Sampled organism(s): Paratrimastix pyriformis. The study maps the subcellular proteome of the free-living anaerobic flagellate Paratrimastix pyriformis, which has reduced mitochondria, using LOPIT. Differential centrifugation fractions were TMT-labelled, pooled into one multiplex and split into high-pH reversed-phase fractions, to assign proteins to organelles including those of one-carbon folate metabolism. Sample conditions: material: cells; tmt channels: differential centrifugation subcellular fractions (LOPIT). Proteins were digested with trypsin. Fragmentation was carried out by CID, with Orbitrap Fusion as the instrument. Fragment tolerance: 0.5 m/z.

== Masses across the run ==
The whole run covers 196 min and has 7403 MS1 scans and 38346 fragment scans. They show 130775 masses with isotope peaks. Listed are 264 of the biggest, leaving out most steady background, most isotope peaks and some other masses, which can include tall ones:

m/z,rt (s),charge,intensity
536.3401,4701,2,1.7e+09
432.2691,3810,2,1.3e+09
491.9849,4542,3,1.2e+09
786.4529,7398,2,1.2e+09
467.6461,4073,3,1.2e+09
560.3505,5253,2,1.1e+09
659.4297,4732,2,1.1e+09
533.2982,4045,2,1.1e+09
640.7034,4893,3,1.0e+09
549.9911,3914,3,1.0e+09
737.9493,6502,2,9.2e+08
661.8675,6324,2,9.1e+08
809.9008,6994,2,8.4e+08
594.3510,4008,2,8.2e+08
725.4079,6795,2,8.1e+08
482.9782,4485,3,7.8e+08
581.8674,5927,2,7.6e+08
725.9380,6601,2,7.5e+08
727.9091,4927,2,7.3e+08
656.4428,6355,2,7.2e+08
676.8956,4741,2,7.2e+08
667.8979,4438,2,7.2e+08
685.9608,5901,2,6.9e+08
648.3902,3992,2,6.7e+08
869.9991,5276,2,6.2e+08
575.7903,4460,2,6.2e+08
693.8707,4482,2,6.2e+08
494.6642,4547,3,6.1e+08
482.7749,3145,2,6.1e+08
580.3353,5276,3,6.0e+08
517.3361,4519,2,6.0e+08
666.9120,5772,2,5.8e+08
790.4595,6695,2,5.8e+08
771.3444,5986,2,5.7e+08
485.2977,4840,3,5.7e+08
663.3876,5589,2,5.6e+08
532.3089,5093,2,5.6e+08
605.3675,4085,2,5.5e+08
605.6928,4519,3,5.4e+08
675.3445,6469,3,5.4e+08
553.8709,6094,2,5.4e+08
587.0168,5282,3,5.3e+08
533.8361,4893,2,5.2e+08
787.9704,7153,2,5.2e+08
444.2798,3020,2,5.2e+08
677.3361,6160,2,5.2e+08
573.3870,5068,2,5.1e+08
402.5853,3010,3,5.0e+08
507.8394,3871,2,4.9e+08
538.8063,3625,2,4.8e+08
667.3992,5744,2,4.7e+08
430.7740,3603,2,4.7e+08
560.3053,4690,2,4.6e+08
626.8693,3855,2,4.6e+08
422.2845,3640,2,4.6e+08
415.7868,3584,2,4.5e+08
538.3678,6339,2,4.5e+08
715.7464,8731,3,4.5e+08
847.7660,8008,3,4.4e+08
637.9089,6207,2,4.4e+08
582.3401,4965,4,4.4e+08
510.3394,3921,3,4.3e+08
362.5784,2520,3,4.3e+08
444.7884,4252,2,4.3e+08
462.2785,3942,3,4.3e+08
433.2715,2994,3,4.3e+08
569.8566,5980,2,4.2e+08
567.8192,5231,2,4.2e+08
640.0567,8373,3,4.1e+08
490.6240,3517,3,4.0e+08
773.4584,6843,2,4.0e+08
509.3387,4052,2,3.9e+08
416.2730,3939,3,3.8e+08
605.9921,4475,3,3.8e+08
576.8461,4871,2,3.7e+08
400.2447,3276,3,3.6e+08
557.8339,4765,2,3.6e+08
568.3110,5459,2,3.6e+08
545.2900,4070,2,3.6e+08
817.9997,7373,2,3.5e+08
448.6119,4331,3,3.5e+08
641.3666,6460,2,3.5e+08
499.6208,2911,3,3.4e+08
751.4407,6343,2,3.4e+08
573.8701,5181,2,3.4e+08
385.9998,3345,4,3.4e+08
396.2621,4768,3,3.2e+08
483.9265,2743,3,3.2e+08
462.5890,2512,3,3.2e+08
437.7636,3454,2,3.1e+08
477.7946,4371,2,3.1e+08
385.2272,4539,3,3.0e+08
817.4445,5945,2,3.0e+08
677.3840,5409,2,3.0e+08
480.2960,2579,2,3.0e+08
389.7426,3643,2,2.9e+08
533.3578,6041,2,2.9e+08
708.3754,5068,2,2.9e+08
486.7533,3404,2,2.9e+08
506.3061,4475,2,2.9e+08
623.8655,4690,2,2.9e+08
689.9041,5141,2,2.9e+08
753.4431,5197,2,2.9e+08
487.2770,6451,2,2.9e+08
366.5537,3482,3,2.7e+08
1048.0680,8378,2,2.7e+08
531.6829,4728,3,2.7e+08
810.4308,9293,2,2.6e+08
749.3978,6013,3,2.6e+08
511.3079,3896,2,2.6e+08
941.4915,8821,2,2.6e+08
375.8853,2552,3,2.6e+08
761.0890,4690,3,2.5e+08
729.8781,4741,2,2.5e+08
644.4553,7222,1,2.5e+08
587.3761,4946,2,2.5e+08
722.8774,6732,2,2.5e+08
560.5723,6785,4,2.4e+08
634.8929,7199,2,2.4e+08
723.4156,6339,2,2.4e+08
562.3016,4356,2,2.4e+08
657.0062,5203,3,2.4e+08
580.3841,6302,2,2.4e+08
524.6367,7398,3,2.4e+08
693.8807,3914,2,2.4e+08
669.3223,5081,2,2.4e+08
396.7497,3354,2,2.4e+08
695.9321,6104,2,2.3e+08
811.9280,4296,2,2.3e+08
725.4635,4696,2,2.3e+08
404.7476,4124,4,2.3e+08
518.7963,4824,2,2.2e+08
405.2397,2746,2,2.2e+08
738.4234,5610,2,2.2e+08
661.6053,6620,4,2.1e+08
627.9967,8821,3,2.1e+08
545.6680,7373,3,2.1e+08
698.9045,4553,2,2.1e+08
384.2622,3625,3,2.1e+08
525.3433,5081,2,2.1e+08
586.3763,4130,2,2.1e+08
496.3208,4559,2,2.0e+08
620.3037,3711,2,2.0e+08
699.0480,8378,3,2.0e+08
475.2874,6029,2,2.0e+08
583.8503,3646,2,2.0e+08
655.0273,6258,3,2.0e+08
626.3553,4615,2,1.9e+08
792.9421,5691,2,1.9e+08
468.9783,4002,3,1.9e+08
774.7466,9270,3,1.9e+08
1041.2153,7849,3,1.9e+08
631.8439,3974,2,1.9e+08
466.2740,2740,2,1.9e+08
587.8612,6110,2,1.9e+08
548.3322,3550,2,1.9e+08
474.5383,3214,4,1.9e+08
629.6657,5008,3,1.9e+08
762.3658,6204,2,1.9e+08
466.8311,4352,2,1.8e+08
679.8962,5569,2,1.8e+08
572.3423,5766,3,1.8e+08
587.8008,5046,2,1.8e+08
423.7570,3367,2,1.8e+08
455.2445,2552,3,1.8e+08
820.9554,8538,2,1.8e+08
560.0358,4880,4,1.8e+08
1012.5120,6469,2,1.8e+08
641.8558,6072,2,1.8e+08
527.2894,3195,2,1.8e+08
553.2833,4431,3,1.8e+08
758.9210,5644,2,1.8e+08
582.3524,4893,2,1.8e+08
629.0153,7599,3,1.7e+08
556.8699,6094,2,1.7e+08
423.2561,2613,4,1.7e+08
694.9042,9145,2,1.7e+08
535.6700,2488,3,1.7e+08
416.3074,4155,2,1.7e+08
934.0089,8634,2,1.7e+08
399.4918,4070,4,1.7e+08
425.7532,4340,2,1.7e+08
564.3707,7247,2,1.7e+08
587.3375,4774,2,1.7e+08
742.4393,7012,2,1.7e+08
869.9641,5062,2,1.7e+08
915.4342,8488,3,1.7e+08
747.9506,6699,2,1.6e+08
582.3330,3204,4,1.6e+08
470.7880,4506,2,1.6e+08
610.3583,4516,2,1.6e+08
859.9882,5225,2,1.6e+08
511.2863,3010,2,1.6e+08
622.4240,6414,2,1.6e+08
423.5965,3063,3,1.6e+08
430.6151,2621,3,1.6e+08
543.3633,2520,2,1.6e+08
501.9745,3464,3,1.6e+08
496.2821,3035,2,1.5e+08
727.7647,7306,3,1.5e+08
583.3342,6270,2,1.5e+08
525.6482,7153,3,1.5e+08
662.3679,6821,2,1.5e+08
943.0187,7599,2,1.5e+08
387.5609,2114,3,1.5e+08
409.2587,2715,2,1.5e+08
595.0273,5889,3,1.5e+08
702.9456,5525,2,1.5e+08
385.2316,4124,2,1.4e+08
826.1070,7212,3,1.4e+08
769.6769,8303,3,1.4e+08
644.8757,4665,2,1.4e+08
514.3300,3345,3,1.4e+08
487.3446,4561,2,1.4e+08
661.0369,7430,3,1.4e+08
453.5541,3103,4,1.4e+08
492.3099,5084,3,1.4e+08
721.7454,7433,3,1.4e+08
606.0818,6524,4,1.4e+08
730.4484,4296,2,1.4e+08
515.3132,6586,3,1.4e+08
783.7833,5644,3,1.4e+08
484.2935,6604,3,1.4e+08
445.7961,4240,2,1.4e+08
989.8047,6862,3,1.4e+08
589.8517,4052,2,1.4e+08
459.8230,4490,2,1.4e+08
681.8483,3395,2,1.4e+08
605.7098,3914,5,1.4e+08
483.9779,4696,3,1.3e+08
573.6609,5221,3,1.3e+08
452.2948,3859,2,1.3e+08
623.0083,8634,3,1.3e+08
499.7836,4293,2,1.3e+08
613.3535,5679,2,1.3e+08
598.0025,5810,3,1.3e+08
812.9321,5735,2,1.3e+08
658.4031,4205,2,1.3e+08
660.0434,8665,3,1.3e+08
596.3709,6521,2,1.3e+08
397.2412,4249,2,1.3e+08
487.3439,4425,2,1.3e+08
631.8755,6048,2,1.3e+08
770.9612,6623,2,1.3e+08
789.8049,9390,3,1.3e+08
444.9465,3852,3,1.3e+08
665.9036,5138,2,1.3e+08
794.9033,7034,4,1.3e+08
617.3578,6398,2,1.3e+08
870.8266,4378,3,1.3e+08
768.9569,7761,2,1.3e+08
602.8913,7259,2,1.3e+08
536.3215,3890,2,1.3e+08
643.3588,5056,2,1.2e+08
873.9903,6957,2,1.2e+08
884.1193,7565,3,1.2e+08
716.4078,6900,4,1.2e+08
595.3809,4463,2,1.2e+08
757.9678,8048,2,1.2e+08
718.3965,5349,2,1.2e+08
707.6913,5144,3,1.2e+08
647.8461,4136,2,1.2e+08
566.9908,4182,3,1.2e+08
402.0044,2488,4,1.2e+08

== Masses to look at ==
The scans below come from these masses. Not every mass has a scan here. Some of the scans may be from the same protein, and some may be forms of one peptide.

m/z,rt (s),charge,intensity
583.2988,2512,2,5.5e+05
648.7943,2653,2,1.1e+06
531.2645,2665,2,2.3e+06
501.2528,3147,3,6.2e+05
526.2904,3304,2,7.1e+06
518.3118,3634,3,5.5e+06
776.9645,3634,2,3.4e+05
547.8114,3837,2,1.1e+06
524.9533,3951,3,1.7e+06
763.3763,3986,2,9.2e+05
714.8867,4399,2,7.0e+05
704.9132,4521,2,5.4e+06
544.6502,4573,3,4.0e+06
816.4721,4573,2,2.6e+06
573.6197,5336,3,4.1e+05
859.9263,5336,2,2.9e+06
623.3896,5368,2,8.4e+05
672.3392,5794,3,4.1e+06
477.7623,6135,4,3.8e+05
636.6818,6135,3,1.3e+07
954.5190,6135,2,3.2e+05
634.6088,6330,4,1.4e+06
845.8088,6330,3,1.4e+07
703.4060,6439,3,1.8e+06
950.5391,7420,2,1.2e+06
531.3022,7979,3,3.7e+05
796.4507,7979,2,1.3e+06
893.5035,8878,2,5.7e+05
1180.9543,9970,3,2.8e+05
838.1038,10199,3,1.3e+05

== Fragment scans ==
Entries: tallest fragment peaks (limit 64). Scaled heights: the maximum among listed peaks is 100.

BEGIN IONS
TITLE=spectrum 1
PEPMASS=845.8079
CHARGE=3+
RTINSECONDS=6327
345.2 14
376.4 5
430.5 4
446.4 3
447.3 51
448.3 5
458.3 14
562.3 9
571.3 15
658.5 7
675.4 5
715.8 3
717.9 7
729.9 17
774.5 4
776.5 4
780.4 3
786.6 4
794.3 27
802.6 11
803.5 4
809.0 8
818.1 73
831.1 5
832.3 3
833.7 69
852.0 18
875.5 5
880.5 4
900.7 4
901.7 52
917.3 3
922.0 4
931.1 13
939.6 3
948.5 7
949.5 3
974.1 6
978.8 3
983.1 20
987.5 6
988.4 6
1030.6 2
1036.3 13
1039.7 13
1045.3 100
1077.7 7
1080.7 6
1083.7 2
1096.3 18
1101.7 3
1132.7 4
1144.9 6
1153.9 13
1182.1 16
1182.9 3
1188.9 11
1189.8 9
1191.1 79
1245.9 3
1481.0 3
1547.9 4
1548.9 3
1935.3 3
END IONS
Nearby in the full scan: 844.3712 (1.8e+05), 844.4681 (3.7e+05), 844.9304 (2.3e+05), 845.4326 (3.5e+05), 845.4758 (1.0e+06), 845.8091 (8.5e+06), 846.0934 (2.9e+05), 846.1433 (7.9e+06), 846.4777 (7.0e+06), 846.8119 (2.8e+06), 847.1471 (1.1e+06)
Fragment assignments: 376.4 (y1) | 447.3 (y2) | 562.3 (y3) | 675.4 (y4) | 776.5 (y5) | 833.7 (y6) | 948.5 (y7) | 1077.7 (y8) | 717.9 (y9^2+) | 1547.9 (y10) | 774.5 (y10^2+) | 818.1 (y11^2+) | 875.5 (y12^2+) | 939.6 (y13^2+) | 983.1 (y14^2+) | 1039.7 (y15^2+) | 1096.3 (y16^2+) | 345.2 (b1) | 458.3 (b2) | 571.3 (b3) | 786.6 (b5) | 901.7 (b6) | 988.4 (b7) | 1101.7 (b8) | 729.9 (b9^2+) | 794.3 (b10^2+) | 852.0 (b11^2+) | 880.5 (b12^2+) | 931.1 (b13^2+) | 987.5 (b14^2+) | 1045.3 (b15^2+) | 1080.7 (b16^2+) | 809.0 (y11-18^2+) | 974.1 (y14-18^2+) | 1030.6 (y15-18^2+) | 1083.7 (b8-18) | 922.0 (b13-18^2+) | 978.8 (b14-18^2+) | 1036.3 (b15-18^2+) | 448.3 (y2 isotope) | 949.5 (y7 isotope) | 1548.9 (y10 isotope)
Sequence: [TMT6plex]-DLLSQDSLK[TMT6plex]EDGTLDAK[TMT6plex]
Chance of being right: 99%
Protein: Eukaryotic translation initiation factor 3 subunit E (PAPYR_4895, A0ABQ8UM88)

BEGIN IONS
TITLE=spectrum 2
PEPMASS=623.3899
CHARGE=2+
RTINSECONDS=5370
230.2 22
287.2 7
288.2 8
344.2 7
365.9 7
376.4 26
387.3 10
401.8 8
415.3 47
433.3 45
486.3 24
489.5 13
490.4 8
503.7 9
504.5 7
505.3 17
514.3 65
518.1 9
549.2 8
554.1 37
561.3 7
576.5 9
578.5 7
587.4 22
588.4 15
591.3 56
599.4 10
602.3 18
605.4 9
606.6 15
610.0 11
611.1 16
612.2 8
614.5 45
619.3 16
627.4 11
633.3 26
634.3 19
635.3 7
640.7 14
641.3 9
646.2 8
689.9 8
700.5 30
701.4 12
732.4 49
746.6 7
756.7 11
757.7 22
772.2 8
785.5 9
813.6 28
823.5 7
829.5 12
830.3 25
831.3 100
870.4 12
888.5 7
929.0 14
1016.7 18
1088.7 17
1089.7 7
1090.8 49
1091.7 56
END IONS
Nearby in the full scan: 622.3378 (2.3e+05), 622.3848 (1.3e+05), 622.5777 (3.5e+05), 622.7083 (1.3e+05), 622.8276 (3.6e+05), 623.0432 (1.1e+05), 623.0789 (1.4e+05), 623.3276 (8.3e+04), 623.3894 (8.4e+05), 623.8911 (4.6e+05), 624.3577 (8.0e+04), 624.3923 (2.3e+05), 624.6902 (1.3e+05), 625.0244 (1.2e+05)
Fragment assignments: 376.4 (y1) | 433.3 (y2) | 619.3 (y3) | 732.4 (y4) | 831.3 (y5) | 287.2 (b1) | 415.3 (b2) | 514.3 (b3) | 627.4 (b4) | 813.6 (b5) | 870.4 (b6) | 602.3 (y3-17) | 387.3 (a2) | 486.3 (a3) | 614.5 (parent-18^2+)
Sequence: [TMT6plex]-GQVLWGK[TMT6plex]
Chance of being right: 99%
Protein: Eukaryotic translation initiation factor 3 subunit E (PAPYR_4895, A0ABQ8UM88)

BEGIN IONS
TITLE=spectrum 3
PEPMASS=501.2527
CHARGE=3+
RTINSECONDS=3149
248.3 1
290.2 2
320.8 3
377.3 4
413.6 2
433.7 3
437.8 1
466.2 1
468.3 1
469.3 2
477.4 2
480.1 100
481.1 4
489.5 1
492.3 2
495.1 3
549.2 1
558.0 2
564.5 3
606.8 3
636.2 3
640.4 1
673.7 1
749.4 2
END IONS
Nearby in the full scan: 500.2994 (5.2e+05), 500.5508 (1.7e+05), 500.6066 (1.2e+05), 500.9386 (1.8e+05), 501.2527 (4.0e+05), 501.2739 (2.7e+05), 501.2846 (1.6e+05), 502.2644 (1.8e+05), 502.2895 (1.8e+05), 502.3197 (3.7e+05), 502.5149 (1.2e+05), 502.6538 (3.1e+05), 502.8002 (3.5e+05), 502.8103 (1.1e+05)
Fragment assignments: 290.2 (y2) | 492.3 (y4) | 636.2 (y6) | 749.4 (y7) | 640.4 (b4) | 320.8 (b4^2+) | 377.3 (b5^2+) | 433.7 (b6^2+) | 606.8 (b10^2+)
Sequence: [TMT6plex]-DGTHLLSGSDDR
Chance of being right: 95%
Protein: Coatomer subunit alpha (CopA) (PAPYR_4014, A0ABQ8UL54)

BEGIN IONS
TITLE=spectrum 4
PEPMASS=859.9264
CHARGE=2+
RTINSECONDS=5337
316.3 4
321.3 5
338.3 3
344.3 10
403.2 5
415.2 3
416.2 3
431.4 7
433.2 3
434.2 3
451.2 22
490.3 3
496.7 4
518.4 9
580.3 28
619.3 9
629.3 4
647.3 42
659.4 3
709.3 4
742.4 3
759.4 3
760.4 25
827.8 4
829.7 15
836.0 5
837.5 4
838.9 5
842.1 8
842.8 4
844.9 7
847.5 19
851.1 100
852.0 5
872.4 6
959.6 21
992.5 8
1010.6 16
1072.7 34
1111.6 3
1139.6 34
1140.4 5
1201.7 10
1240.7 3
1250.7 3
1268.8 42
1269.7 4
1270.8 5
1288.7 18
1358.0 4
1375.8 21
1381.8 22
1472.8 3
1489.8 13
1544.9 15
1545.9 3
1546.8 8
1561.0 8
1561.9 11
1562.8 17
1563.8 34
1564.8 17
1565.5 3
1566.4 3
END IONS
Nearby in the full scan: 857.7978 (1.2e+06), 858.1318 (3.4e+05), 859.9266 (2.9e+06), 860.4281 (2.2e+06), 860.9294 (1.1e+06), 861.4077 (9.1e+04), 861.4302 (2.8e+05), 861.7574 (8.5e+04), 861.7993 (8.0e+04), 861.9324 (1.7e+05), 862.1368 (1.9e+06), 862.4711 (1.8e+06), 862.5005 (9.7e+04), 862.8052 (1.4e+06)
Fragment assignments: 338.3 (y2) | 451.2 (y3) | 580.3 (y4) | 872.4 (y6) | 959.6 (y7) | 1072.7 (y8) | 1201.7 (y9) | 1288.7 (y10) | 1375.8 (y11) | 344.3 (b1) | 431.4 (b2) | 518.4 (b3) | 647.3 (b4) | 760.4 (b5) | 847.5 (b6) | 1010.6 (b7) | 1139.6 (b8) | 1268.8 (b9) | 1381.8 (b10) | 1544.9 (b11) | 321.3 (y2-17) | 629.3 (b4-18) | 742.4 (b5-18) | 829.7 (b6-18) | 992.5 (b7-18) | 1250.7 (b9-18) | 316.3 (a1) | 490.3 (a3) | 619.3 (a4) | 1111.6 (a8) | 1240.7 (a9) | 851.1 (parent-18^2+) | 1269.7 (b9 isotope) | 1545.9 (b11 isotope)
Sequence: [TMT6plex]-NSSELSYEELYR
Chance of being right: 99%
Protein: Eukaryotic translation initiation factor 3 subunit E (PAPYR_4895, A0ABQ8UM88)

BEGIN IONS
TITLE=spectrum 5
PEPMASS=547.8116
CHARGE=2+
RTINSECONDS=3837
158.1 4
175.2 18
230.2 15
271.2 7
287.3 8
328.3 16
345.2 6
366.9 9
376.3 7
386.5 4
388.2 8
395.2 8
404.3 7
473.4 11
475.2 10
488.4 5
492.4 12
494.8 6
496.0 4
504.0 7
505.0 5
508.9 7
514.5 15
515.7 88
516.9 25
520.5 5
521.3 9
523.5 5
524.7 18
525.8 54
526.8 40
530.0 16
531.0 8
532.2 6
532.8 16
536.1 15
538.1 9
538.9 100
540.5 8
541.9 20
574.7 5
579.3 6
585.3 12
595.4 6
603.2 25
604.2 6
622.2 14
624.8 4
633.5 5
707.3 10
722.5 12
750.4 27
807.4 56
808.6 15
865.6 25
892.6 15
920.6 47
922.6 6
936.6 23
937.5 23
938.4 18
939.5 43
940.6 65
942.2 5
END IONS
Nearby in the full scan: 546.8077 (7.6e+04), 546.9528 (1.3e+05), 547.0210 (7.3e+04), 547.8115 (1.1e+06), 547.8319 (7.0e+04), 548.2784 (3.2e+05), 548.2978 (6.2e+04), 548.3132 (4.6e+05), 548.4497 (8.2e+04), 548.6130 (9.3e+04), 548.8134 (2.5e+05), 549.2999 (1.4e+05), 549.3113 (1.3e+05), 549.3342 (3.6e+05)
Fragment assignments: 175.2 (y1) | 345.2 (y3) | 492.4 (y4) | 579.3 (y5) | 707.3 (y6) | 287.3 (b1) | 388.2 (b2) | 603.2 (b4) | 750.4 (b5) | 807.4 (b6) | 920.6 (b7) | 158.1 (y1-17) | 271.2 (y2-17) | 328.3 (y3-17) | 475.2 (y4-17) | 585.3 (b4-18) | 488.4 (a3) | 722.5 (a5) | 538.9 (parent-18^2+) | 604.2 (b4 isotope)
Sequence: [TMT6plex]-GTQSFGLR
Chance of being right: 99%
Protein: Ribosomal protein L37 (PAPYR_5387, A0ABQ8UJ75)

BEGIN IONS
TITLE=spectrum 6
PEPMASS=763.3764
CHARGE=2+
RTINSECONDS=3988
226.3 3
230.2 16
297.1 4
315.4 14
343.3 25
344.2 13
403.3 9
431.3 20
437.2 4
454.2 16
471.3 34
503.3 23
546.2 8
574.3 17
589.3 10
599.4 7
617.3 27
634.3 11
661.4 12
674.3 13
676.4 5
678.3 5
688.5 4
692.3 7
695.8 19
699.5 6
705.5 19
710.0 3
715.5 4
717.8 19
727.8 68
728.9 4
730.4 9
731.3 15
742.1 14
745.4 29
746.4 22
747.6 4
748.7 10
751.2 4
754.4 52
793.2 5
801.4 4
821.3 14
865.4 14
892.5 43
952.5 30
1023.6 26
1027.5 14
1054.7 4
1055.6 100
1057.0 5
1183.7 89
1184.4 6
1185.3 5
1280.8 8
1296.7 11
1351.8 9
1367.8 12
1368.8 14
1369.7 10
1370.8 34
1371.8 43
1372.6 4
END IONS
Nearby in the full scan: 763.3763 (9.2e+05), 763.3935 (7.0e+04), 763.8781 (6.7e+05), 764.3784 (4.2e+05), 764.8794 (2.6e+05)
Fragment assignments: 471.3 (y4) | 634.3 (y5) | 705.5 (y6) | 865.4 (y7) | 952.5 (y8) | 1023.6 (y9) | 1183.7 (y10) | 343.3 (b1) | 503.3 (b2) | 574.3 (b3) | 661.4 (b4) | 821.3 (b5) | 892.5 (b6) | 1055.6 (b7) | 1280.8 (b9) | 1351.8 (b10) | 454.2 (y4-17) | 617.3 (y5-17) | 688.5 (y6-17) | 315.4 (a1) | 546.2 (a3) | 1027.5 (a7) | 754.4 (parent-18^2+)
Sequence: [TMT6plex]-IC[Carbamidomethyl]ASC[Carbamidomethyl]AYPQAR
Chance of being right: 99%
Protein: Ribosomal protein L37 (PAPYR_5387, A0ABQ8UJ75)

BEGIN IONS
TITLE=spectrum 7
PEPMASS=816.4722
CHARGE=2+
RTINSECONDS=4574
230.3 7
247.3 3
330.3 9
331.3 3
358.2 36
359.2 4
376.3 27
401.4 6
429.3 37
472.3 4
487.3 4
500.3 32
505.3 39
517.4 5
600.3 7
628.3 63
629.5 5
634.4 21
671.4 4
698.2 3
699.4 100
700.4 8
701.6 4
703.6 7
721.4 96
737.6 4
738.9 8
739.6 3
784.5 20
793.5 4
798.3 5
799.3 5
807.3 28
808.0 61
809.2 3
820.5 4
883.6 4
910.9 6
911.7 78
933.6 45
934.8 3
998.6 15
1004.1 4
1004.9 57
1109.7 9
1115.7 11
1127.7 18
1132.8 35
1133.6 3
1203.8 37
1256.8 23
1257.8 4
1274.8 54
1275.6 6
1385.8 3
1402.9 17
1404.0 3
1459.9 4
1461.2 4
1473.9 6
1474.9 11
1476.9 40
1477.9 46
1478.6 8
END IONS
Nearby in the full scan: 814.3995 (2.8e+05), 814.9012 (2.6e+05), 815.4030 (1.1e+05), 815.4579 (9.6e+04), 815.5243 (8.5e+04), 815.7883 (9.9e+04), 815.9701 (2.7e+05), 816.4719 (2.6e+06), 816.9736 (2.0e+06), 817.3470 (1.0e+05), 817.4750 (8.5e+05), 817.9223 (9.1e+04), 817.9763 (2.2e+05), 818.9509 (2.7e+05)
Fragment assignments: 376.3 (y1) | 505.3 (y2) | 634.4 (y3) | 721.4 (y4) | 820.5 (y5) | 933.6 (y6) | 1004.9 (y7) | 1132.8 (y8) | 1203.8 (y9) | 1274.8 (y10) | 358.2 (b1) | 429.3 (b2) | 500.3 (b3) | 628.3 (b4) | 699.4 (b5) | 911.7 (b7) | 998.6 (b8) | 1127.7 (b9) | 1256.8 (b10) | 487.3 (y2-18) | 703.6 (y4-18) | 1115.7 (y8-17) | 1109.7 (b9-18) | 330.3 (a1) | 401.4 (a2) | 472.3 (a3) | 600.3 (a4) | 671.4 (a5) | 784.5 (a6) | 883.6 (a7) | 807.3 (parent-18^2+) | 359.2 (b1 isotope) | 629.5 (b4 isotope) | 700.4 (b5 isotope) | 934.8 (y6 isotope) | 1133.6 (y8 isotope)
Sequence: [TMT6plex]-QAAQALVSEEK[TMT6plex]
Chance of being right: 99%
Protein: Eukaryotic translation initiation factor 3 subunit E (PAPYR_4895, A0ABQ8UM88)

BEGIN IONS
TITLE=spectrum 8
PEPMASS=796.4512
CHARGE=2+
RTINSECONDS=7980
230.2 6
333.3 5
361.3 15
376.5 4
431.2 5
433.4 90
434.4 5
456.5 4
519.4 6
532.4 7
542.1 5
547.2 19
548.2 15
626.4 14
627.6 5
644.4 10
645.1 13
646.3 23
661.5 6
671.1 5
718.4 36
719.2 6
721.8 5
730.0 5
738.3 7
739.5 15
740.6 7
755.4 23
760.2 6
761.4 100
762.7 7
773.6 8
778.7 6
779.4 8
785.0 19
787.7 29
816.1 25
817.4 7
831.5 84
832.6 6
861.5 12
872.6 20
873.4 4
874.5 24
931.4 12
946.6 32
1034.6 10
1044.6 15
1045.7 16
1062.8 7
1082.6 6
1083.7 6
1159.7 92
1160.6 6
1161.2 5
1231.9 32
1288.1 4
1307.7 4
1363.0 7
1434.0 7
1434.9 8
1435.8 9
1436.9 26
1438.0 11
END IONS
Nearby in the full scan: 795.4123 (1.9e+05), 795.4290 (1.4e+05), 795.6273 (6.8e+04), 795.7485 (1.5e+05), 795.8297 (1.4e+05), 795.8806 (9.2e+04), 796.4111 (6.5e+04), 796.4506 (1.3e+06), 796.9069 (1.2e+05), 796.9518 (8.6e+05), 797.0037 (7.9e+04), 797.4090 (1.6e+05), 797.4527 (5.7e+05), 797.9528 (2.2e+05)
Fragment assignments: 376.5 (y1) | 433.4 (y2) | 661.5 (y4) | 718.4 (y5) | 831.5 (y6) | 946.6 (y7) | 1045.7 (y8) | 1231.9 (y9) | 361.3 (b1) | 547.2 (b2) | 646.3 (b3) | 761.4 (b4) | 874.5 (b5) | 931.4 (b6) | 1044.6 (b7) | 1159.7 (b8) | 644.4 (y4-17) | 333.3 (a1) | 519.4 (a2) | 787.7 (parent-18^2+) | 434.4 (y2 isotope) | 719.2 (y5 isotope) | 832.6 (y6 isotope) | 1160.6 (b8 isotope)
Sequence: [TMT6plex]-MWVDLGIDGK[TMT6plex]
Chance of being right: 99%
Protein: Eukaryotic translation initiation factor 3 subunit E (PAPYR_4895, A0ABQ8UM88)

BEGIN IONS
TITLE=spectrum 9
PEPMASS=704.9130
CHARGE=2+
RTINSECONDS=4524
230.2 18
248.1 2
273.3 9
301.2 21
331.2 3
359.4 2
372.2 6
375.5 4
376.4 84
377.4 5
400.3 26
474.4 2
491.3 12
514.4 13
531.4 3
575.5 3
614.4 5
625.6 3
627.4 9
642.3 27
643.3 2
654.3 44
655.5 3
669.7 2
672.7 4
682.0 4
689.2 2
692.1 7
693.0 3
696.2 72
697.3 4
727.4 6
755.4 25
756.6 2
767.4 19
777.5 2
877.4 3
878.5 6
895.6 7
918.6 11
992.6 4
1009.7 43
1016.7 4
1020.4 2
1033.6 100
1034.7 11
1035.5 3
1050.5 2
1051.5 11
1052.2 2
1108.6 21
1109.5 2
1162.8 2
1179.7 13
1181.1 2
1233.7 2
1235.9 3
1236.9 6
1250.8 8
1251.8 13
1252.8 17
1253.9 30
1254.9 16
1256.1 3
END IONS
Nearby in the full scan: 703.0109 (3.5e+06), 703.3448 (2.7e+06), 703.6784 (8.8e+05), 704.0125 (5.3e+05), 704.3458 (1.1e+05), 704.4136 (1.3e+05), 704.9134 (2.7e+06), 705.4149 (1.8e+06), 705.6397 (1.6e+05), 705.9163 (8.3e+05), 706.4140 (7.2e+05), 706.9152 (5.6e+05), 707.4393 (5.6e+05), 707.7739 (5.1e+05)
Fragment assignments: 376.4 (y1) | 491.3 (y2) | 654.3 (y3) | 767.4 (y4) | 895.6 (y5) | 1009.7 (y6) | 1108.6 (y7) | 301.2 (b1) | 400.3 (b2) | 514.4 (b3) | 642.3 (b4) | 755.4 (b5) | 918.6 (b6) | 1033.6 (b7) | 359.4 (y1-17) | 878.5 (y5-17) | 992.6 (y6-17) | 1016.7 (b7-17) | 273.3 (a1) | 372.2 (a2) | 614.4 (a4) | 727.4 (a5) | 696.2 (parent-18^2+) | 377.4 (y1 isotope) | 643.3 (b4 isotope) | 655.5 (y3 isotope) | 756.6 (b5 isotope) | 1034.7 (b7 isotope) | 1109.5 (y7 isotope)
Sequence: [TMT6plex]-AVNQIYDK[TMT6plex]
Chance of being right: 99%
Protein: Eukaryotic translation initiation factor 3 subunit E (PAPYR_4895, A0ABQ8UM88)

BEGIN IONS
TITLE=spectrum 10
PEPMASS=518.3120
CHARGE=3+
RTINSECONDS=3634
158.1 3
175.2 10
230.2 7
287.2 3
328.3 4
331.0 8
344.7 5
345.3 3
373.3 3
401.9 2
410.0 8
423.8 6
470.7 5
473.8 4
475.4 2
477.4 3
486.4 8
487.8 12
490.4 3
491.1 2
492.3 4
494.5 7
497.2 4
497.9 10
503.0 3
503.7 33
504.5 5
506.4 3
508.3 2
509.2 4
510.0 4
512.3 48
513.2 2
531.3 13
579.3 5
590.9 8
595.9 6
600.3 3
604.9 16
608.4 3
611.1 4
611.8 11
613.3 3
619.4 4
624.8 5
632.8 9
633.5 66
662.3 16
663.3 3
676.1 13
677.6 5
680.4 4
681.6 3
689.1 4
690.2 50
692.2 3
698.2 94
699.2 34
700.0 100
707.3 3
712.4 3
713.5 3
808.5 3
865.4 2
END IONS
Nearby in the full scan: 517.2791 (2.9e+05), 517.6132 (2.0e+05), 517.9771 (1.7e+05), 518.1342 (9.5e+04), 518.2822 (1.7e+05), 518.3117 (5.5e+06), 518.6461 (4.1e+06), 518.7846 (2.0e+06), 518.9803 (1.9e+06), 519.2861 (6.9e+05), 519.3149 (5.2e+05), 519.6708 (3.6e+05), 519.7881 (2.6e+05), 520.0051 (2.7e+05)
Relative to scan 5, the neutral mass is about 458.31 Da heavier. Recurring here: that scan's y1, y4, y5 and y6.
Fragment assignments: 175.2 (y1) | 492.3 (y4) | 579.3 (y5) | 707.3 (y6) | 808.5 (y7) | 865.4 (y8) | 611.8 (y9^2+) | 487.8 (b5^2+) | 531.3 (b6^2+) | 604.9 (b7^2+) | 633.5 (b8^2+) | 690.2 (b9^2+) | 512.3 (parent-18^3+)
Sequence: [TMT6plex]-TK[TMT6plex]GTQSFGLR
Chance of being right: 99%
Protein: Ribosomal protein L37 (PAPYR_5387, A0ABQ8UJ75)

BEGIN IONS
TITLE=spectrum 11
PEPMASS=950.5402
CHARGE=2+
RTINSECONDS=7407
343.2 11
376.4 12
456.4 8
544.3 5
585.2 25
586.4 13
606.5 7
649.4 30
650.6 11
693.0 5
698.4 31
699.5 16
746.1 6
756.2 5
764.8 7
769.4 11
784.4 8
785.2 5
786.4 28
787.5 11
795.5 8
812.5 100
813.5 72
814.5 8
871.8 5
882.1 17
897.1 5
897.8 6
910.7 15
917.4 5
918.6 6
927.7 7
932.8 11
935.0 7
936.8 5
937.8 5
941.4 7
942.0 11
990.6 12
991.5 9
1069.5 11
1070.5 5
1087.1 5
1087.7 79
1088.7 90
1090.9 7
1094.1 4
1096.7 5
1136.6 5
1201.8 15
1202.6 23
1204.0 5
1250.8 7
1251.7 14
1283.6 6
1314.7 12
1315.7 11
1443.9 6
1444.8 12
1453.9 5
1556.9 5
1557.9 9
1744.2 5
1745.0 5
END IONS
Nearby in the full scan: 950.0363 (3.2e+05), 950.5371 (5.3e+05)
Fragment assignments: 376.4 (y1) | 649.4 (y4) | 990.6 (y7) | 1087.7 (y8) | 544.3 (y8^2+) | 1201.8 (y9) | 1314.7 (y10) | 1443.9 (y11) | 1556.9 (y12) | 343.2 (b1) | 456.4 (b2) | 585.2 (b3) | 698.4 (b4) | 812.5 (b5) | 1250.8 (b9) | 1069.5 (y8-18) | 795.5 (b5-17) | 784.4 (a5) | 942.0 (parent-17^2+) | 650.6 (y4 isotope) | 699.5 (b4 isotope) | 991.5 (y7 isotope) | 1315.7 (y10 isotope)
Sequence: [TMT6plex]-LLELNPPEDMAAK[TMT6plex] with an M+1 precursor
Chance of being right: 65%
Not ruled out: [TMT6plex]-LLELN[Deamidated]PPEDMAAK[TMT6plex] 35%
Protein: Coatomer subunit alpha (CopA) (PAPYR_4014, A0ABQ8UL54)

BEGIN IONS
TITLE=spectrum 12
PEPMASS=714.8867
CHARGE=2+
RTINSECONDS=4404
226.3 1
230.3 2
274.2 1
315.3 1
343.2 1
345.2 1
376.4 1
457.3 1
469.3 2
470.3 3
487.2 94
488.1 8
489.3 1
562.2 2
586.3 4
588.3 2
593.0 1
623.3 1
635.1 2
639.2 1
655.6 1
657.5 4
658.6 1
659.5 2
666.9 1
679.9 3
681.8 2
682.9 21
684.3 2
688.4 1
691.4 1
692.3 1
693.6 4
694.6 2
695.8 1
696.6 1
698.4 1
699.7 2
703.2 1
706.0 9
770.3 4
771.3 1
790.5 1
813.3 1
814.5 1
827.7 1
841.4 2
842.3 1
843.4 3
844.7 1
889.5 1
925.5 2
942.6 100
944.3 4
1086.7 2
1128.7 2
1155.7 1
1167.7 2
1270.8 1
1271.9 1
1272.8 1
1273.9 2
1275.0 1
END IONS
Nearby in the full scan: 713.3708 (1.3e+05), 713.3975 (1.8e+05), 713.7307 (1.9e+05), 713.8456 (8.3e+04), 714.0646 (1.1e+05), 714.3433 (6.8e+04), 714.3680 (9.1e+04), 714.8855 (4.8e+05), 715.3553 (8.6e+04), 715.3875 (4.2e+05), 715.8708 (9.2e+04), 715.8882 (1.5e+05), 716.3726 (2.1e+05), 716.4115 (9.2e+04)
Fragment assignments: 487.2 (y4) | 843.4 (y8) | 1086.7 (y10) | 586.3 (b3) | 657.5 (b4) | 770.3 (b5) | 942.6 (b7) | 469.3 (y4-18) | 470.3 (y4-17) | 706.0 (parent-18^2+) | 488.1 (y4 isotope) | 658.6 (b4 isotope) | 771.3 (b5 isotope)
Sequence: [TMT6plex]-INEALGDPQSR
Chance of being right: 99%
Protein: Coatomer subunit alpha (CopA) (PAPYR_4014, A0ABQ8UL54)

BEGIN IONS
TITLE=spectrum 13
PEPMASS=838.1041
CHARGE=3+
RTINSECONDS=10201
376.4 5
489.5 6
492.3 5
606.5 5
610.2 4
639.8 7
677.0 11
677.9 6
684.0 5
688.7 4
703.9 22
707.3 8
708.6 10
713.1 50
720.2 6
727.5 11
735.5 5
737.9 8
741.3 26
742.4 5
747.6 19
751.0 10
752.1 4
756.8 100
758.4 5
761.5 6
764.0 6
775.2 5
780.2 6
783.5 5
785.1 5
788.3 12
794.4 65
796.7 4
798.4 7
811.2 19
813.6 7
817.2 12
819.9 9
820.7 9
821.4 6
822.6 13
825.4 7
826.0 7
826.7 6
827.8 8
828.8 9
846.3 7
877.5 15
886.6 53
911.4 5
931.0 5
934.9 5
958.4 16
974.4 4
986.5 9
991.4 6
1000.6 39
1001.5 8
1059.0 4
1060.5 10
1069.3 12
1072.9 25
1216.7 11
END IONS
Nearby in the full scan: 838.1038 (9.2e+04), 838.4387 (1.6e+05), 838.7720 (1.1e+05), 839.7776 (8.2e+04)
Fragment assignments: 376.4 (y3) | 741.3 (y6) | 1000.6 (y8) | 1216.7 (y10) | 727.5 (b5) | 822.6 (b13^2+) | 886.6 (b14^2+) | 1069.3 (b17^2+) | 713.1 (b17^3+) | 794.4 (b19^3+) | 877.5 (b14-18^2+) | 756.8 (b12^2+ or b18^3+) | 742.4 (y6 isotope) | 1001.5 (y8 isotope)
Sequence: [TMT6plex]-ALELAALFTHTDMQPMHMLL
Chance of being right: 98%
Protein: Coatomer subunit alpha (CopA) (PAPYR_4014, A0ABQ8UL54)

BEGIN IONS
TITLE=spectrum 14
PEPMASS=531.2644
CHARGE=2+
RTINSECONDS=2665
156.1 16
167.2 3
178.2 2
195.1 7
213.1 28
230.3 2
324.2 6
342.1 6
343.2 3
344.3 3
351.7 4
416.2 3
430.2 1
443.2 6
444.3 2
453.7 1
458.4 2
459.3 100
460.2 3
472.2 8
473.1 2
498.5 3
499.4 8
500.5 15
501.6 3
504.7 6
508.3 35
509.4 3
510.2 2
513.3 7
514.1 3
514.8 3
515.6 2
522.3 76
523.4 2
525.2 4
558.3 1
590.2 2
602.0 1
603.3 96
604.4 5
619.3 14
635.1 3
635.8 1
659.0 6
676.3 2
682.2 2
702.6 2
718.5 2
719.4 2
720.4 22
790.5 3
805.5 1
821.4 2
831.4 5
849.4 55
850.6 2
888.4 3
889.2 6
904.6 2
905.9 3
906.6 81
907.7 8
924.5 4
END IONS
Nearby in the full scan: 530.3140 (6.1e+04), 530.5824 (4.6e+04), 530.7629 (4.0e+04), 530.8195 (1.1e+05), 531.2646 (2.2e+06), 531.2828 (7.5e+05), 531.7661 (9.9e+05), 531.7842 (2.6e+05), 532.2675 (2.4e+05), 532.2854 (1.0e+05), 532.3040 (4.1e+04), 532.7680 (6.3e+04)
Fragment assignments: 156.1 (y1) | 213.1 (y2) | 342.1 (y3) | 443.2 (y4) | 590.2 (y5) | 344.3 (b1) | 472.2 (b2) | 619.3 (b3) | 720.4 (b4) | 849.4 (b5) | 906.6 (b6) | 195.1 (y2-18) | 324.2 (y3-18) | 831.4 (b5-18) | 888.4 (b6-18) | 821.4 (a5) | 522.3 (parent-18^2+) | 473.1 (b2 isotope) | 850.6 (b5 isotope) | 907.7 (b6 isotope)
Sequence: [TMT6plex]-NQFTEGH
Chance of being right: 99%
Protein: Ribosomal protein L37 (PAPYR_5387, A0ABQ8UJ75)

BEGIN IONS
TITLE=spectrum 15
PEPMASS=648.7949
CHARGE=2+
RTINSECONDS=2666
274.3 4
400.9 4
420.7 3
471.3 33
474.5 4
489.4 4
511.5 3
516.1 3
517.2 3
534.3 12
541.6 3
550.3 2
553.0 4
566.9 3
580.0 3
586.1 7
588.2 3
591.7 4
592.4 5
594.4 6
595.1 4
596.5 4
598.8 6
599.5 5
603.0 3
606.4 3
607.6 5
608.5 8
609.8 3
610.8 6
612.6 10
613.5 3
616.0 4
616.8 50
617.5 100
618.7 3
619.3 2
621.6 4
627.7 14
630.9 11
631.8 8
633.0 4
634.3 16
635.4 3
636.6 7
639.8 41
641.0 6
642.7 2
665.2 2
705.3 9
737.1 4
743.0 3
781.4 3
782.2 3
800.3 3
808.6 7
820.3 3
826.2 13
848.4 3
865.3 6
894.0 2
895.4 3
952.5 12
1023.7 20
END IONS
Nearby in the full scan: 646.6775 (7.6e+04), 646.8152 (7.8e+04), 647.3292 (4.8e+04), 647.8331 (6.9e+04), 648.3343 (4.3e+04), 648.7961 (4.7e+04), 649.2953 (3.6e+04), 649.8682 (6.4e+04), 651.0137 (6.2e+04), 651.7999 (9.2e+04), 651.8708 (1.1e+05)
Compared with scan 6, the neutral mass is about 229.16 Da lighter. Shared peaks include scan 6's y4, y5, y6, y8 and y9. Shifted by that mass: scan 6's b7 to 826.2.
Fragment assignments: 471.3 (y4) | 634.3 (y5) | 705.3 (y6) | 952.5 (y8) | 1023.7 (y9) | 826.2 (b7) | 848.4 (y7-17) | 639.8 (parent-18^2+) | 635.4 (y5 isotope)
Sequence: IC[Carbamidomethyl]ASC[Carbamidomethyl]AYPQAR
Chance of being right: 99%
Protein: Ribosomal protein L37 (PAPYR_5387, A0ABQ8UJ75)

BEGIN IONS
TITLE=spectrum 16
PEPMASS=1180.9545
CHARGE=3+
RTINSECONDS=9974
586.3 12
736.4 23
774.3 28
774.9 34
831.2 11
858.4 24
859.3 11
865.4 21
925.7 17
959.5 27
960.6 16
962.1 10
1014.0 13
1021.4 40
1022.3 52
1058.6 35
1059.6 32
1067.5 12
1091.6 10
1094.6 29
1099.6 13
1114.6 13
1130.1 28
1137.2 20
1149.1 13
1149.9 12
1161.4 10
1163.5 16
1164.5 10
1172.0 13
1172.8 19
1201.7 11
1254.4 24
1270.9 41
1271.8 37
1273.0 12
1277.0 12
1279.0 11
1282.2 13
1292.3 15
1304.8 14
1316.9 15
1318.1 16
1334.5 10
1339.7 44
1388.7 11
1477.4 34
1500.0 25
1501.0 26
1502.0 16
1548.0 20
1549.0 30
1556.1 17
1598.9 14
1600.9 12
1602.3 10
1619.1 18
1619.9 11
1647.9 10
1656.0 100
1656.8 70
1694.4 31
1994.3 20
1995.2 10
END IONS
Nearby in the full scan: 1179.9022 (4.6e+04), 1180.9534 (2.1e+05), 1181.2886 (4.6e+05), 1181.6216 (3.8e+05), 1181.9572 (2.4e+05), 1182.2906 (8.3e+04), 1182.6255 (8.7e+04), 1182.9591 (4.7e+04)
Fragment assignments: 736.4 (y6) | 865.4 (y7) | 1548.0 (y11) | 1619.1 (y12) | 1021.4 (y15^2+) | 959.5 (b6) | 1058.6 (b7) | 1270.9 (b9) | 962.1 (b14^2+) | 1600.9 (y12-18) | 960.6 (b6 isotope) | 1271.8 (b9 isotope) | 1619.9 (y12 isotope)
Sequence: [TMT6plex]-LAQC[Carbamidomethyl]QEVLVNDYFLAPLK[TMT6plex]DEFLEN[Deamidated]GR
Chance of being right: 80%
Not ruled out: something unlisted 20%
Protein: Eukaryotic translation initiation factor 3 subunit E (PAPYR_4895, A0ABQ8UM88), if the peptide is right

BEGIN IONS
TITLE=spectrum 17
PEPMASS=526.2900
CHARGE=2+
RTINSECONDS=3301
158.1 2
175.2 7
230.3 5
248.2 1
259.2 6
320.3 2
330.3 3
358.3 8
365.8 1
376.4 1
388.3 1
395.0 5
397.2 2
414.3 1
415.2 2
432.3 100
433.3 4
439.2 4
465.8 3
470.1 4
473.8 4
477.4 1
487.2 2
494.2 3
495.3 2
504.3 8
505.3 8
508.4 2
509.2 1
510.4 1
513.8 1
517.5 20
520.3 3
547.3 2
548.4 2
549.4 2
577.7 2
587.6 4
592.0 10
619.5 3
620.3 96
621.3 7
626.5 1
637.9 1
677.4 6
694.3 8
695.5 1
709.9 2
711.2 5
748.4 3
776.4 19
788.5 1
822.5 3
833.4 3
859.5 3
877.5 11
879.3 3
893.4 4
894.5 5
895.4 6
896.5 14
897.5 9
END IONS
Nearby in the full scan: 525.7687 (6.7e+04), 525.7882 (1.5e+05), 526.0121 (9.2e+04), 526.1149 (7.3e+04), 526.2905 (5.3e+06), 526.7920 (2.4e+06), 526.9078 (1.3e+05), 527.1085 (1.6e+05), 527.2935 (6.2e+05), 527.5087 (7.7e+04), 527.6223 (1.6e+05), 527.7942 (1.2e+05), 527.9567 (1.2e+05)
Fragment assignments: 175.2 (y1) | 432.3 (y4) | 547.3 (y5) | 694.3 (y6) | 358.3 (b1) | 505.3 (b2) | 620.3 (b3) | 776.4 (b5) | 877.5 (b6) | 259.2 (y2-17) | 415.2 (y4-17) | 487.2 (b2-18) | 859.5 (b6-18) | 330.3 (a1) | 748.4 (a5) | 517.5 (parent-18^2+) | 433.3 (y4 isotope) | 621.3 (b3 isotope)
Sequence: [TMT6plex]-QFDGVTR
Chance of being right: 99%
Protein: Coatomer subunit alpha (CopA) (PAPYR_4014, A0ABQ8UL54)

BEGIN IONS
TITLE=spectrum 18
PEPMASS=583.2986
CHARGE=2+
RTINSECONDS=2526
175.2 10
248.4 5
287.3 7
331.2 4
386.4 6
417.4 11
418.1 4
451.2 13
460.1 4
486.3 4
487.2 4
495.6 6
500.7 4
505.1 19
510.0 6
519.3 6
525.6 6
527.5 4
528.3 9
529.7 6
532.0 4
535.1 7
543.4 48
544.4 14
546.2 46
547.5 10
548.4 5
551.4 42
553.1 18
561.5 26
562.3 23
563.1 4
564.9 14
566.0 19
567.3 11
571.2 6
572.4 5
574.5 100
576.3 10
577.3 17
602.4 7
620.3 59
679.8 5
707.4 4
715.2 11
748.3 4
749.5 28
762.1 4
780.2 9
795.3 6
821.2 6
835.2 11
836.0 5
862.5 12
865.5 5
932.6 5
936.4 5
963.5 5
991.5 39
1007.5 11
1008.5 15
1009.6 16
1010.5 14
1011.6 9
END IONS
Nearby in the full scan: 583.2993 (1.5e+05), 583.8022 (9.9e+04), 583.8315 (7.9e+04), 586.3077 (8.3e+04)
Fragment assignments: 175.2 (y1) | 417.4 (y3) | 546.2 (y4) | 748.3 (y6) | 835.2 (y7) | 505.1 (b3) | 620.3 (b4) | 749.5 (b5) | 862.5 (b6) | 991.5 (b7) | 287.3 (y2-17) | 528.3 (y4-18) | 487.2 (b3-18) | 602.4 (b4-18) | 963.5 (a7) | 574.5 (parent-18^2+) | 836.0 (y7 isotope)
Sequence: [TMT6plex]-TSSDELER
Chance of being right: 99%
Protein: Eukaryotic translation initiation factor 3 subunit E (PAPYR_4895, A0ABQ8UM88)

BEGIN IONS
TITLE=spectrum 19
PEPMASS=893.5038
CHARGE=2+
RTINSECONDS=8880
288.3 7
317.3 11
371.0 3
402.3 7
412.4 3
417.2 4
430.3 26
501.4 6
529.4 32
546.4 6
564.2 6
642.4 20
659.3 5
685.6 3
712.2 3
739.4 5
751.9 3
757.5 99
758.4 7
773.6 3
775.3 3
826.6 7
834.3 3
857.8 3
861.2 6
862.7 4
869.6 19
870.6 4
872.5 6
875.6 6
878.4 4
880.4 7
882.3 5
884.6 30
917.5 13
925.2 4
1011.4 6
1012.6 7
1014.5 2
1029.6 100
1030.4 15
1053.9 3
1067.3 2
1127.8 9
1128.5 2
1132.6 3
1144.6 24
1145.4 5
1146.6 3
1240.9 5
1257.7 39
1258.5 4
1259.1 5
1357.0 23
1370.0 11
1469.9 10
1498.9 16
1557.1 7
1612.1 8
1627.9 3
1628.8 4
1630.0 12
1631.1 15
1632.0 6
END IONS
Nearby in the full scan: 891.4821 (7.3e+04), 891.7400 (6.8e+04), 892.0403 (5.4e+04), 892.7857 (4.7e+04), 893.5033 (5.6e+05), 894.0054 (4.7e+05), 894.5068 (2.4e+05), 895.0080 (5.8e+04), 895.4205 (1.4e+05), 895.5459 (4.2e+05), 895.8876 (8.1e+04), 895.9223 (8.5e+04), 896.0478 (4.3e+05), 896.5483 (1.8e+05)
Fragment assignments: 288.3 (y2) | 417.2 (y3) | 546.4 (y4) | 659.3 (y5) | 869.6 (y7) | 1029.6 (y8) | 1144.6 (y9) | 1257.7 (y10) | 1357.0 (y11) | 1469.9 (y12) | 317.3 (b1) | 430.3 (b2) | 529.4 (b3) | 757.5 (b5) | 917.5 (b6) | 1014.5 (b7) | 1127.8 (b8) | 1240.9 (b9) | 1498.9 (b11) | 1012.6 (y8-17) | 412.4 (b2-18) | 402.3 (a2) | 501.4 (a3) | 642.4 (b4 or y5-17) | 884.6 (parent-18^2+) | 758.4 (b5 isotope) | 870.6 (y7 isotope) | 1030.4 (y8 isotope)
Sequence: [TMT6plex]-SLVLDC[Carbamidomethyl]PLLEELR
Chance of being right: 99%
Protein: Protein kinase domain-containing protein (PAPYR_2542, A0ABQ8UPJ7)

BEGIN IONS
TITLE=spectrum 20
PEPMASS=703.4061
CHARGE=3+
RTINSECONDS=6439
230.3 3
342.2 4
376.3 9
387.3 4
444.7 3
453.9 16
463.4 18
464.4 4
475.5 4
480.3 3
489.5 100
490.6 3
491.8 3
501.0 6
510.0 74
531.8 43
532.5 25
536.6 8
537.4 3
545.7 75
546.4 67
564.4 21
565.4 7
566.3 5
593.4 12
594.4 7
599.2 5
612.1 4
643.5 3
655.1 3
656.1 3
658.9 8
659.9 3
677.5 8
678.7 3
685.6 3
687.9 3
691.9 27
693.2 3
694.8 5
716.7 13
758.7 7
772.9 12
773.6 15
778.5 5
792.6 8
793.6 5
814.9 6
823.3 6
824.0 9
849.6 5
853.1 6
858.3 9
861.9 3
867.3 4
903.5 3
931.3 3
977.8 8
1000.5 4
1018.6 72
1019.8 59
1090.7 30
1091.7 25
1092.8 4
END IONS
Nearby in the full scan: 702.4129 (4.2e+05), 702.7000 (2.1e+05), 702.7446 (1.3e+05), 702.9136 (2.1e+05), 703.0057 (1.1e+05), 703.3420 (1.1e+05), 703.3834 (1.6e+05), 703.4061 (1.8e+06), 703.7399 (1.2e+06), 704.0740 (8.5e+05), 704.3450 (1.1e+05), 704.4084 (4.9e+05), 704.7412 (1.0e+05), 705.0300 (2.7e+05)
Fragment assignments: 376.3 (y1) | 463.4 (y2) | 564.4 (y3) | 677.5 (y4) | 792.6 (y5) | 1018.6 (y7) | 510.0 (y7^2+) | 758.7 (y12^2+) | 593.4 (b3) | 453.9 (b6^2+) | 489.5 (b7^2+) | 1090.7 (b8) | 545.7 (b8^2+) | 658.9 (b10^2+) | 716.7 (b11^2+) | 772.9 (b12^2+) | 903.5 (y6-18) | 464.4 (y2 isotope) | 1019.8 (y7 isotope) | 1091.7 (b8 isotope)
Sequence: [TMT6plex]-LLHPTDAIPEDLTSK[TMT6plex]
Chance of being right: 99%
Protein: Eukaryotic translation initiation factor 3 subunit E (PAPYR_4895, A0ABQ8UM88)

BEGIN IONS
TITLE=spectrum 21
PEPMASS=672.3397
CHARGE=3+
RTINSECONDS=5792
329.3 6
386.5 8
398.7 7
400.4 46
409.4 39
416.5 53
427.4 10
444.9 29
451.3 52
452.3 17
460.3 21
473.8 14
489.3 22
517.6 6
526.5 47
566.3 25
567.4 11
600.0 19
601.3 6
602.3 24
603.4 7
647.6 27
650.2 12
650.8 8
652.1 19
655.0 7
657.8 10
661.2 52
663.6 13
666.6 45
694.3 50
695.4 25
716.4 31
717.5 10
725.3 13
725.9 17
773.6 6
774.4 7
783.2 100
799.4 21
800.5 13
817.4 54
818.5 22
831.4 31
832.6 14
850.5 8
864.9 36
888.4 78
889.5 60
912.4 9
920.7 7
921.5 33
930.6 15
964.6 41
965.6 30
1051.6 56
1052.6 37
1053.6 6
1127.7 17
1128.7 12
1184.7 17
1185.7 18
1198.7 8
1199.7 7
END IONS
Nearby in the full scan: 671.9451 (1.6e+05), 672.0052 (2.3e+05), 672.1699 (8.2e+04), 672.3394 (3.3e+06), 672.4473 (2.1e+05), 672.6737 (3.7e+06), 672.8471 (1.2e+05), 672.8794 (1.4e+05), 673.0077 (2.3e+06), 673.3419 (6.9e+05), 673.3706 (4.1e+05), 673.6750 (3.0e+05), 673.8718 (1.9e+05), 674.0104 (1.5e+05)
Fragment assignments: 451.3 (y3) | 566.3 (y4) | 694.3 (y5) | 831.4 (y6) | 888.4 (y7) | 444.9 (y7^2+) | 1051.6 (y8) | 526.5 (y8^2+) | 1198.7 (y9) | 600.0 (y9^2+) | 400.4 (y9^3+) | 650.2 (y10^2+) | 329.3 (b1) | 489.3 (b2) | 602.3 (b3) | 716.4 (b4) | 817.4 (b5) | 964.6 (b6) | 1127.7 (b7) | 1184.7 (b8) | 661.2 (b9^2+) | 725.3 (b10^2+) | 783.2 (b11^2+) | 864.9 (b12^2+) | 799.4 (b5-18) | 666.6 (parent-18^3+) | 452.3 (y3 isotope) | 567.4 (y4 isotope) | 603.4 (b3 isotope) | 695.4 (y5 isotope) | 717.5 (b4 isotope) | 800.5 (b5-18 isotope) | 818.5 (b5 isotope) | 832.6 (y6 isotope) | 965.6 (b6 isotope) | 1052.6 (y8 isotope) | 1128.7 (b7 isotope) | 1199.7 (y9 isotope)
Sequence: [TMT6plex]-VC[Carbamidomethyl]LNTFYGHQDYIR
Chance of being right: 99%
Protein: Coatomer subunit alpha (CopA) (PAPYR_4014, A0ABQ8UL54)

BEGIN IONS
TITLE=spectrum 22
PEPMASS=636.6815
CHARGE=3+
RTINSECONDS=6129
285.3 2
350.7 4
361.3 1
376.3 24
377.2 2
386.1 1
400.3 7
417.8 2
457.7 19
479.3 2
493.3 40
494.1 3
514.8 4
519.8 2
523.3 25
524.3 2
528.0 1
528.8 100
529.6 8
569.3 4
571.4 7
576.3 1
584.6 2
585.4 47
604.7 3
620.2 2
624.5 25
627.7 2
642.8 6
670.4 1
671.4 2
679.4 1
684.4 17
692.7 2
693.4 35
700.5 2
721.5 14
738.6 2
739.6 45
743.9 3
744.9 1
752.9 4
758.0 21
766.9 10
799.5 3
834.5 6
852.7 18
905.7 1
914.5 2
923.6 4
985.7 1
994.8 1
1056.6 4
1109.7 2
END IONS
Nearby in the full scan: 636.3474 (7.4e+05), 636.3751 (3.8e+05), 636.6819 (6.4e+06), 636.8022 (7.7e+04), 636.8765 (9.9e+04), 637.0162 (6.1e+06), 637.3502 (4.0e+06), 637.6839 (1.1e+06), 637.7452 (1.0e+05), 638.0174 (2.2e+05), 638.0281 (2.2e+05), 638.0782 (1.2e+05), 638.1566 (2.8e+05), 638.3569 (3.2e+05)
Fragment assignments: 376.3 (y1) | 523.3 (y2) | 624.5 (y3) | 739.6 (y4) | 852.7 (y5) | 923.6 (y6) | 1109.7 (y8) | 569.3 (b3) | 700.5 (b4) | 350.7 (b4^2+) | 799.5 (b5) | 400.3 (b5^2+) | 914.5 (b6) | 457.7 (b6^2+) | 985.7 (b7) | 1056.6 (b8) | 528.8 (b8^2+) | 585.4 (b9^2+) | 642.8 (b10^2+) | 693.4 (b11^2+) | 766.9 (b12^2+) | 721.5 (y4-18) | 834.5 (y5-18) | 684.4 (b11-18^2+) | 758.0 (b12-18^2+) | 493.3 (b7^2+ or y11^3+) | 377.2 (y1 isotope) | 524.3 (y2 isotope)
Sequence: [TMT6plex]-TTHMVDAAIDTFK[TMT6plex]
Chance of being right: 99%
Protein: Eukaryotic translation initiation factor 3 subunit E (PAPYR_4895, A0ABQ8UM88)

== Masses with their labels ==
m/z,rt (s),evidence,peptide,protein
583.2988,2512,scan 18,[TMT6plex]-TSSDELER,Eukaryotic translation initiation factor 3 subunit E (A0ABQ8UM88)
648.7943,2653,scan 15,IC[Carbamidomethyl]ASC[Carbamidomethyl]AYPQAR,Ribosomal protein L37 (A0ABQ8UJ75)
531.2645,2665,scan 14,[TMT6plex]-NQFTEGH,Ribosomal protein L37 (A0ABQ8UJ75)
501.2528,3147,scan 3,[TMT6plex]-DGTHLLSGSDDR,Coatomer subunit alpha (CopA) (A0ABQ8UL54)
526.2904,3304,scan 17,[TMT6plex]-QFDGVTR,Coatomer subunit alpha (CopA) (A0ABQ8UL54)
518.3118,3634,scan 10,[TMT6plex]-TK[TMT6plex]GTQSFGLR,Ribosomal protein L37 (A0ABQ8UJ75)
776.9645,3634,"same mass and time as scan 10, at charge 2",[TMT6plex]-TK[TMT6plex]GTQSFGLR,Ribosomal protein L37 (A0ABQ8UJ75)
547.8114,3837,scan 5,[TMT6plex]-GTQSFGLR,Ribosomal protein L37 (A0ABQ8UJ75)
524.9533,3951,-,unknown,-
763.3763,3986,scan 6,[TMT6plex]-IC[Carbamidomethyl]ASC[Carbamidomethyl]AYPQAR,Ribosomal protein L37 (A0ABQ8UJ75)
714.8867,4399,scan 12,[TMT6plex]-INEALGDPQSR,Coatomer subunit alpha (CopA) (A0ABQ8UL54)
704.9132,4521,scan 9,[TMT6plex]-AVNQIYDK[TMT6plex],Eukaryotic translation initiation factor 3 subunit E (A0ABQ8UM88)
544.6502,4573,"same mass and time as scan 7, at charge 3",[TMT6plex]-QAAQALVSEEK[TMT6plex],Eukaryotic translation initiation factor 3 subunit E (A0ABQ8UM88)
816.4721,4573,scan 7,[TMT6plex]-QAAQALVSEEK[TMT6plex],Eukaryotic translation initiation factor 3 subunit E (A0ABQ8UM88)
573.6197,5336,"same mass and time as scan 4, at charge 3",[TMT6plex]-NSSELSYEELYR,Eukaryotic translation initiation factor 3 subunit E (A0ABQ8UM88)
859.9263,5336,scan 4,[TMT6plex]-NSSELSYEELYR,Eukaryotic translation initiation factor 3 subunit E (A0ABQ8UM88)
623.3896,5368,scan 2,[TMT6plex]-GQVLWGK[TMT6plex],Eukaryotic translation initiation factor 3 subunit E (A0ABQ8UM88)
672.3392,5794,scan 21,[TMT6plex]-VC[Carbamidomethyl]LNTFYGHQDYIR,Coatomer subunit alpha (CopA) (A0ABQ8UL54)
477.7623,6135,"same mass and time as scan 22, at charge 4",[TMT6plex]-TTHMVDAAIDTFK[TMT6plex],Eukaryotic translation initiation factor 3 subunit E (A0ABQ8UM88)
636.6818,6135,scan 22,[TMT6plex]-TTHMVDAAIDTFK[TMT6plex],Eukaryotic translation initiation factor 3 subunit E (A0ABQ8UM88)
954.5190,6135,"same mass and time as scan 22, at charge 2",[TMT6plex]-TTHMVDAAIDTFK[TMT6plex],Eukaryotic translation initiation factor 3 subunit E (A0ABQ8UM88)
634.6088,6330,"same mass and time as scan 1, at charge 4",[TMT6plex]-DLLSQDSLK[TMT6plex]EDGTLDAK[TMT6plex],Eukaryotic translation initiation factor 3 subunit E (A0ABQ8UM88)
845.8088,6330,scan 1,[TMT6plex]-DLLSQDSLK[TMT6plex]EDGTLDAK[TMT6plex],Eukaryotic translation initiation factor 3 subunit E (A0ABQ8UM88)
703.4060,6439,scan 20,[TMT6plex]-LLHPTDAIPEDLTSK[TMT6plex],Eukaryotic translation initiation factor 3 subunit E (A0ABQ8UM88)
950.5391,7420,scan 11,[TMT6plex]-LLELNPPEDMAAK[TMT6plex] with an M+1 precursor (uncertain),Coatomer subunit alpha (CopA) (A0ABQ8UL54)
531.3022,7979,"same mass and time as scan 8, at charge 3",[TMT6plex]-MWVDLGIDGK[TMT6plex],Eukaryotic translation initiation factor 3 subunit E (A0ABQ8UM88)
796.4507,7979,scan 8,[TMT6plex]-MWVDLGIDGK[TMT6plex],Eukaryotic translation initiation factor 3 subunit E (A0ABQ8UM88)
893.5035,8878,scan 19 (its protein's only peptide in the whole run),[TMT6plex]-SLVLDC[Carbamidomethyl]PLLEELR,Protein kinase domain-containing protein (A0ABQ8UPJ7) (rests on one peptide)
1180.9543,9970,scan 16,[TMT6plex]-LAQC[Carbamidomethyl]QEVLVNDYFLAPLK[TMT6plex]DEFLEN[Deamidated]GR (uncertain),"Eukaryotic translation initiation factor 3 subunit E (A0ABQ8UM88), if the peptide is right"
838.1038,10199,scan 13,[TMT6plex]-ALELAALFTHTDMQPMHMLL,Coatomer subunit alpha (CopA) (A0ABQ8UL54)

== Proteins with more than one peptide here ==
- Scans 1, 2, 4, 7, 8, 9, 18, 20 and 22: 9 peptides of Eukaryotic translation initiation factor 3 subunit E (PAPYR_4895, A0ABQ8UM88). These scans cover residues 47-74, 94-110, 184-194, 196-202, 533-552, 680-689 and 940-947 of its 1235 residues. Scan 16 may belong here too.
- Scans 3, 11, 12, 13, 17 and 21: 6 peptides of Coatomer subunit alpha (CopA) (PAPYR_4014, A0ABQ8UL54). These scans cover residues 96-109, 222-233, 634-640, 750-760, 1156-1175 and 1200-1212 of its 1286 residues.
- Scans 5, 6, 10, 14 and 15: 4 peptides of Ribosomal protein L37 (PAPYR_5387, A0ABQ8UJ75). These scans cover residues 2-11, 33-43 and 76-82 of its 96 residues.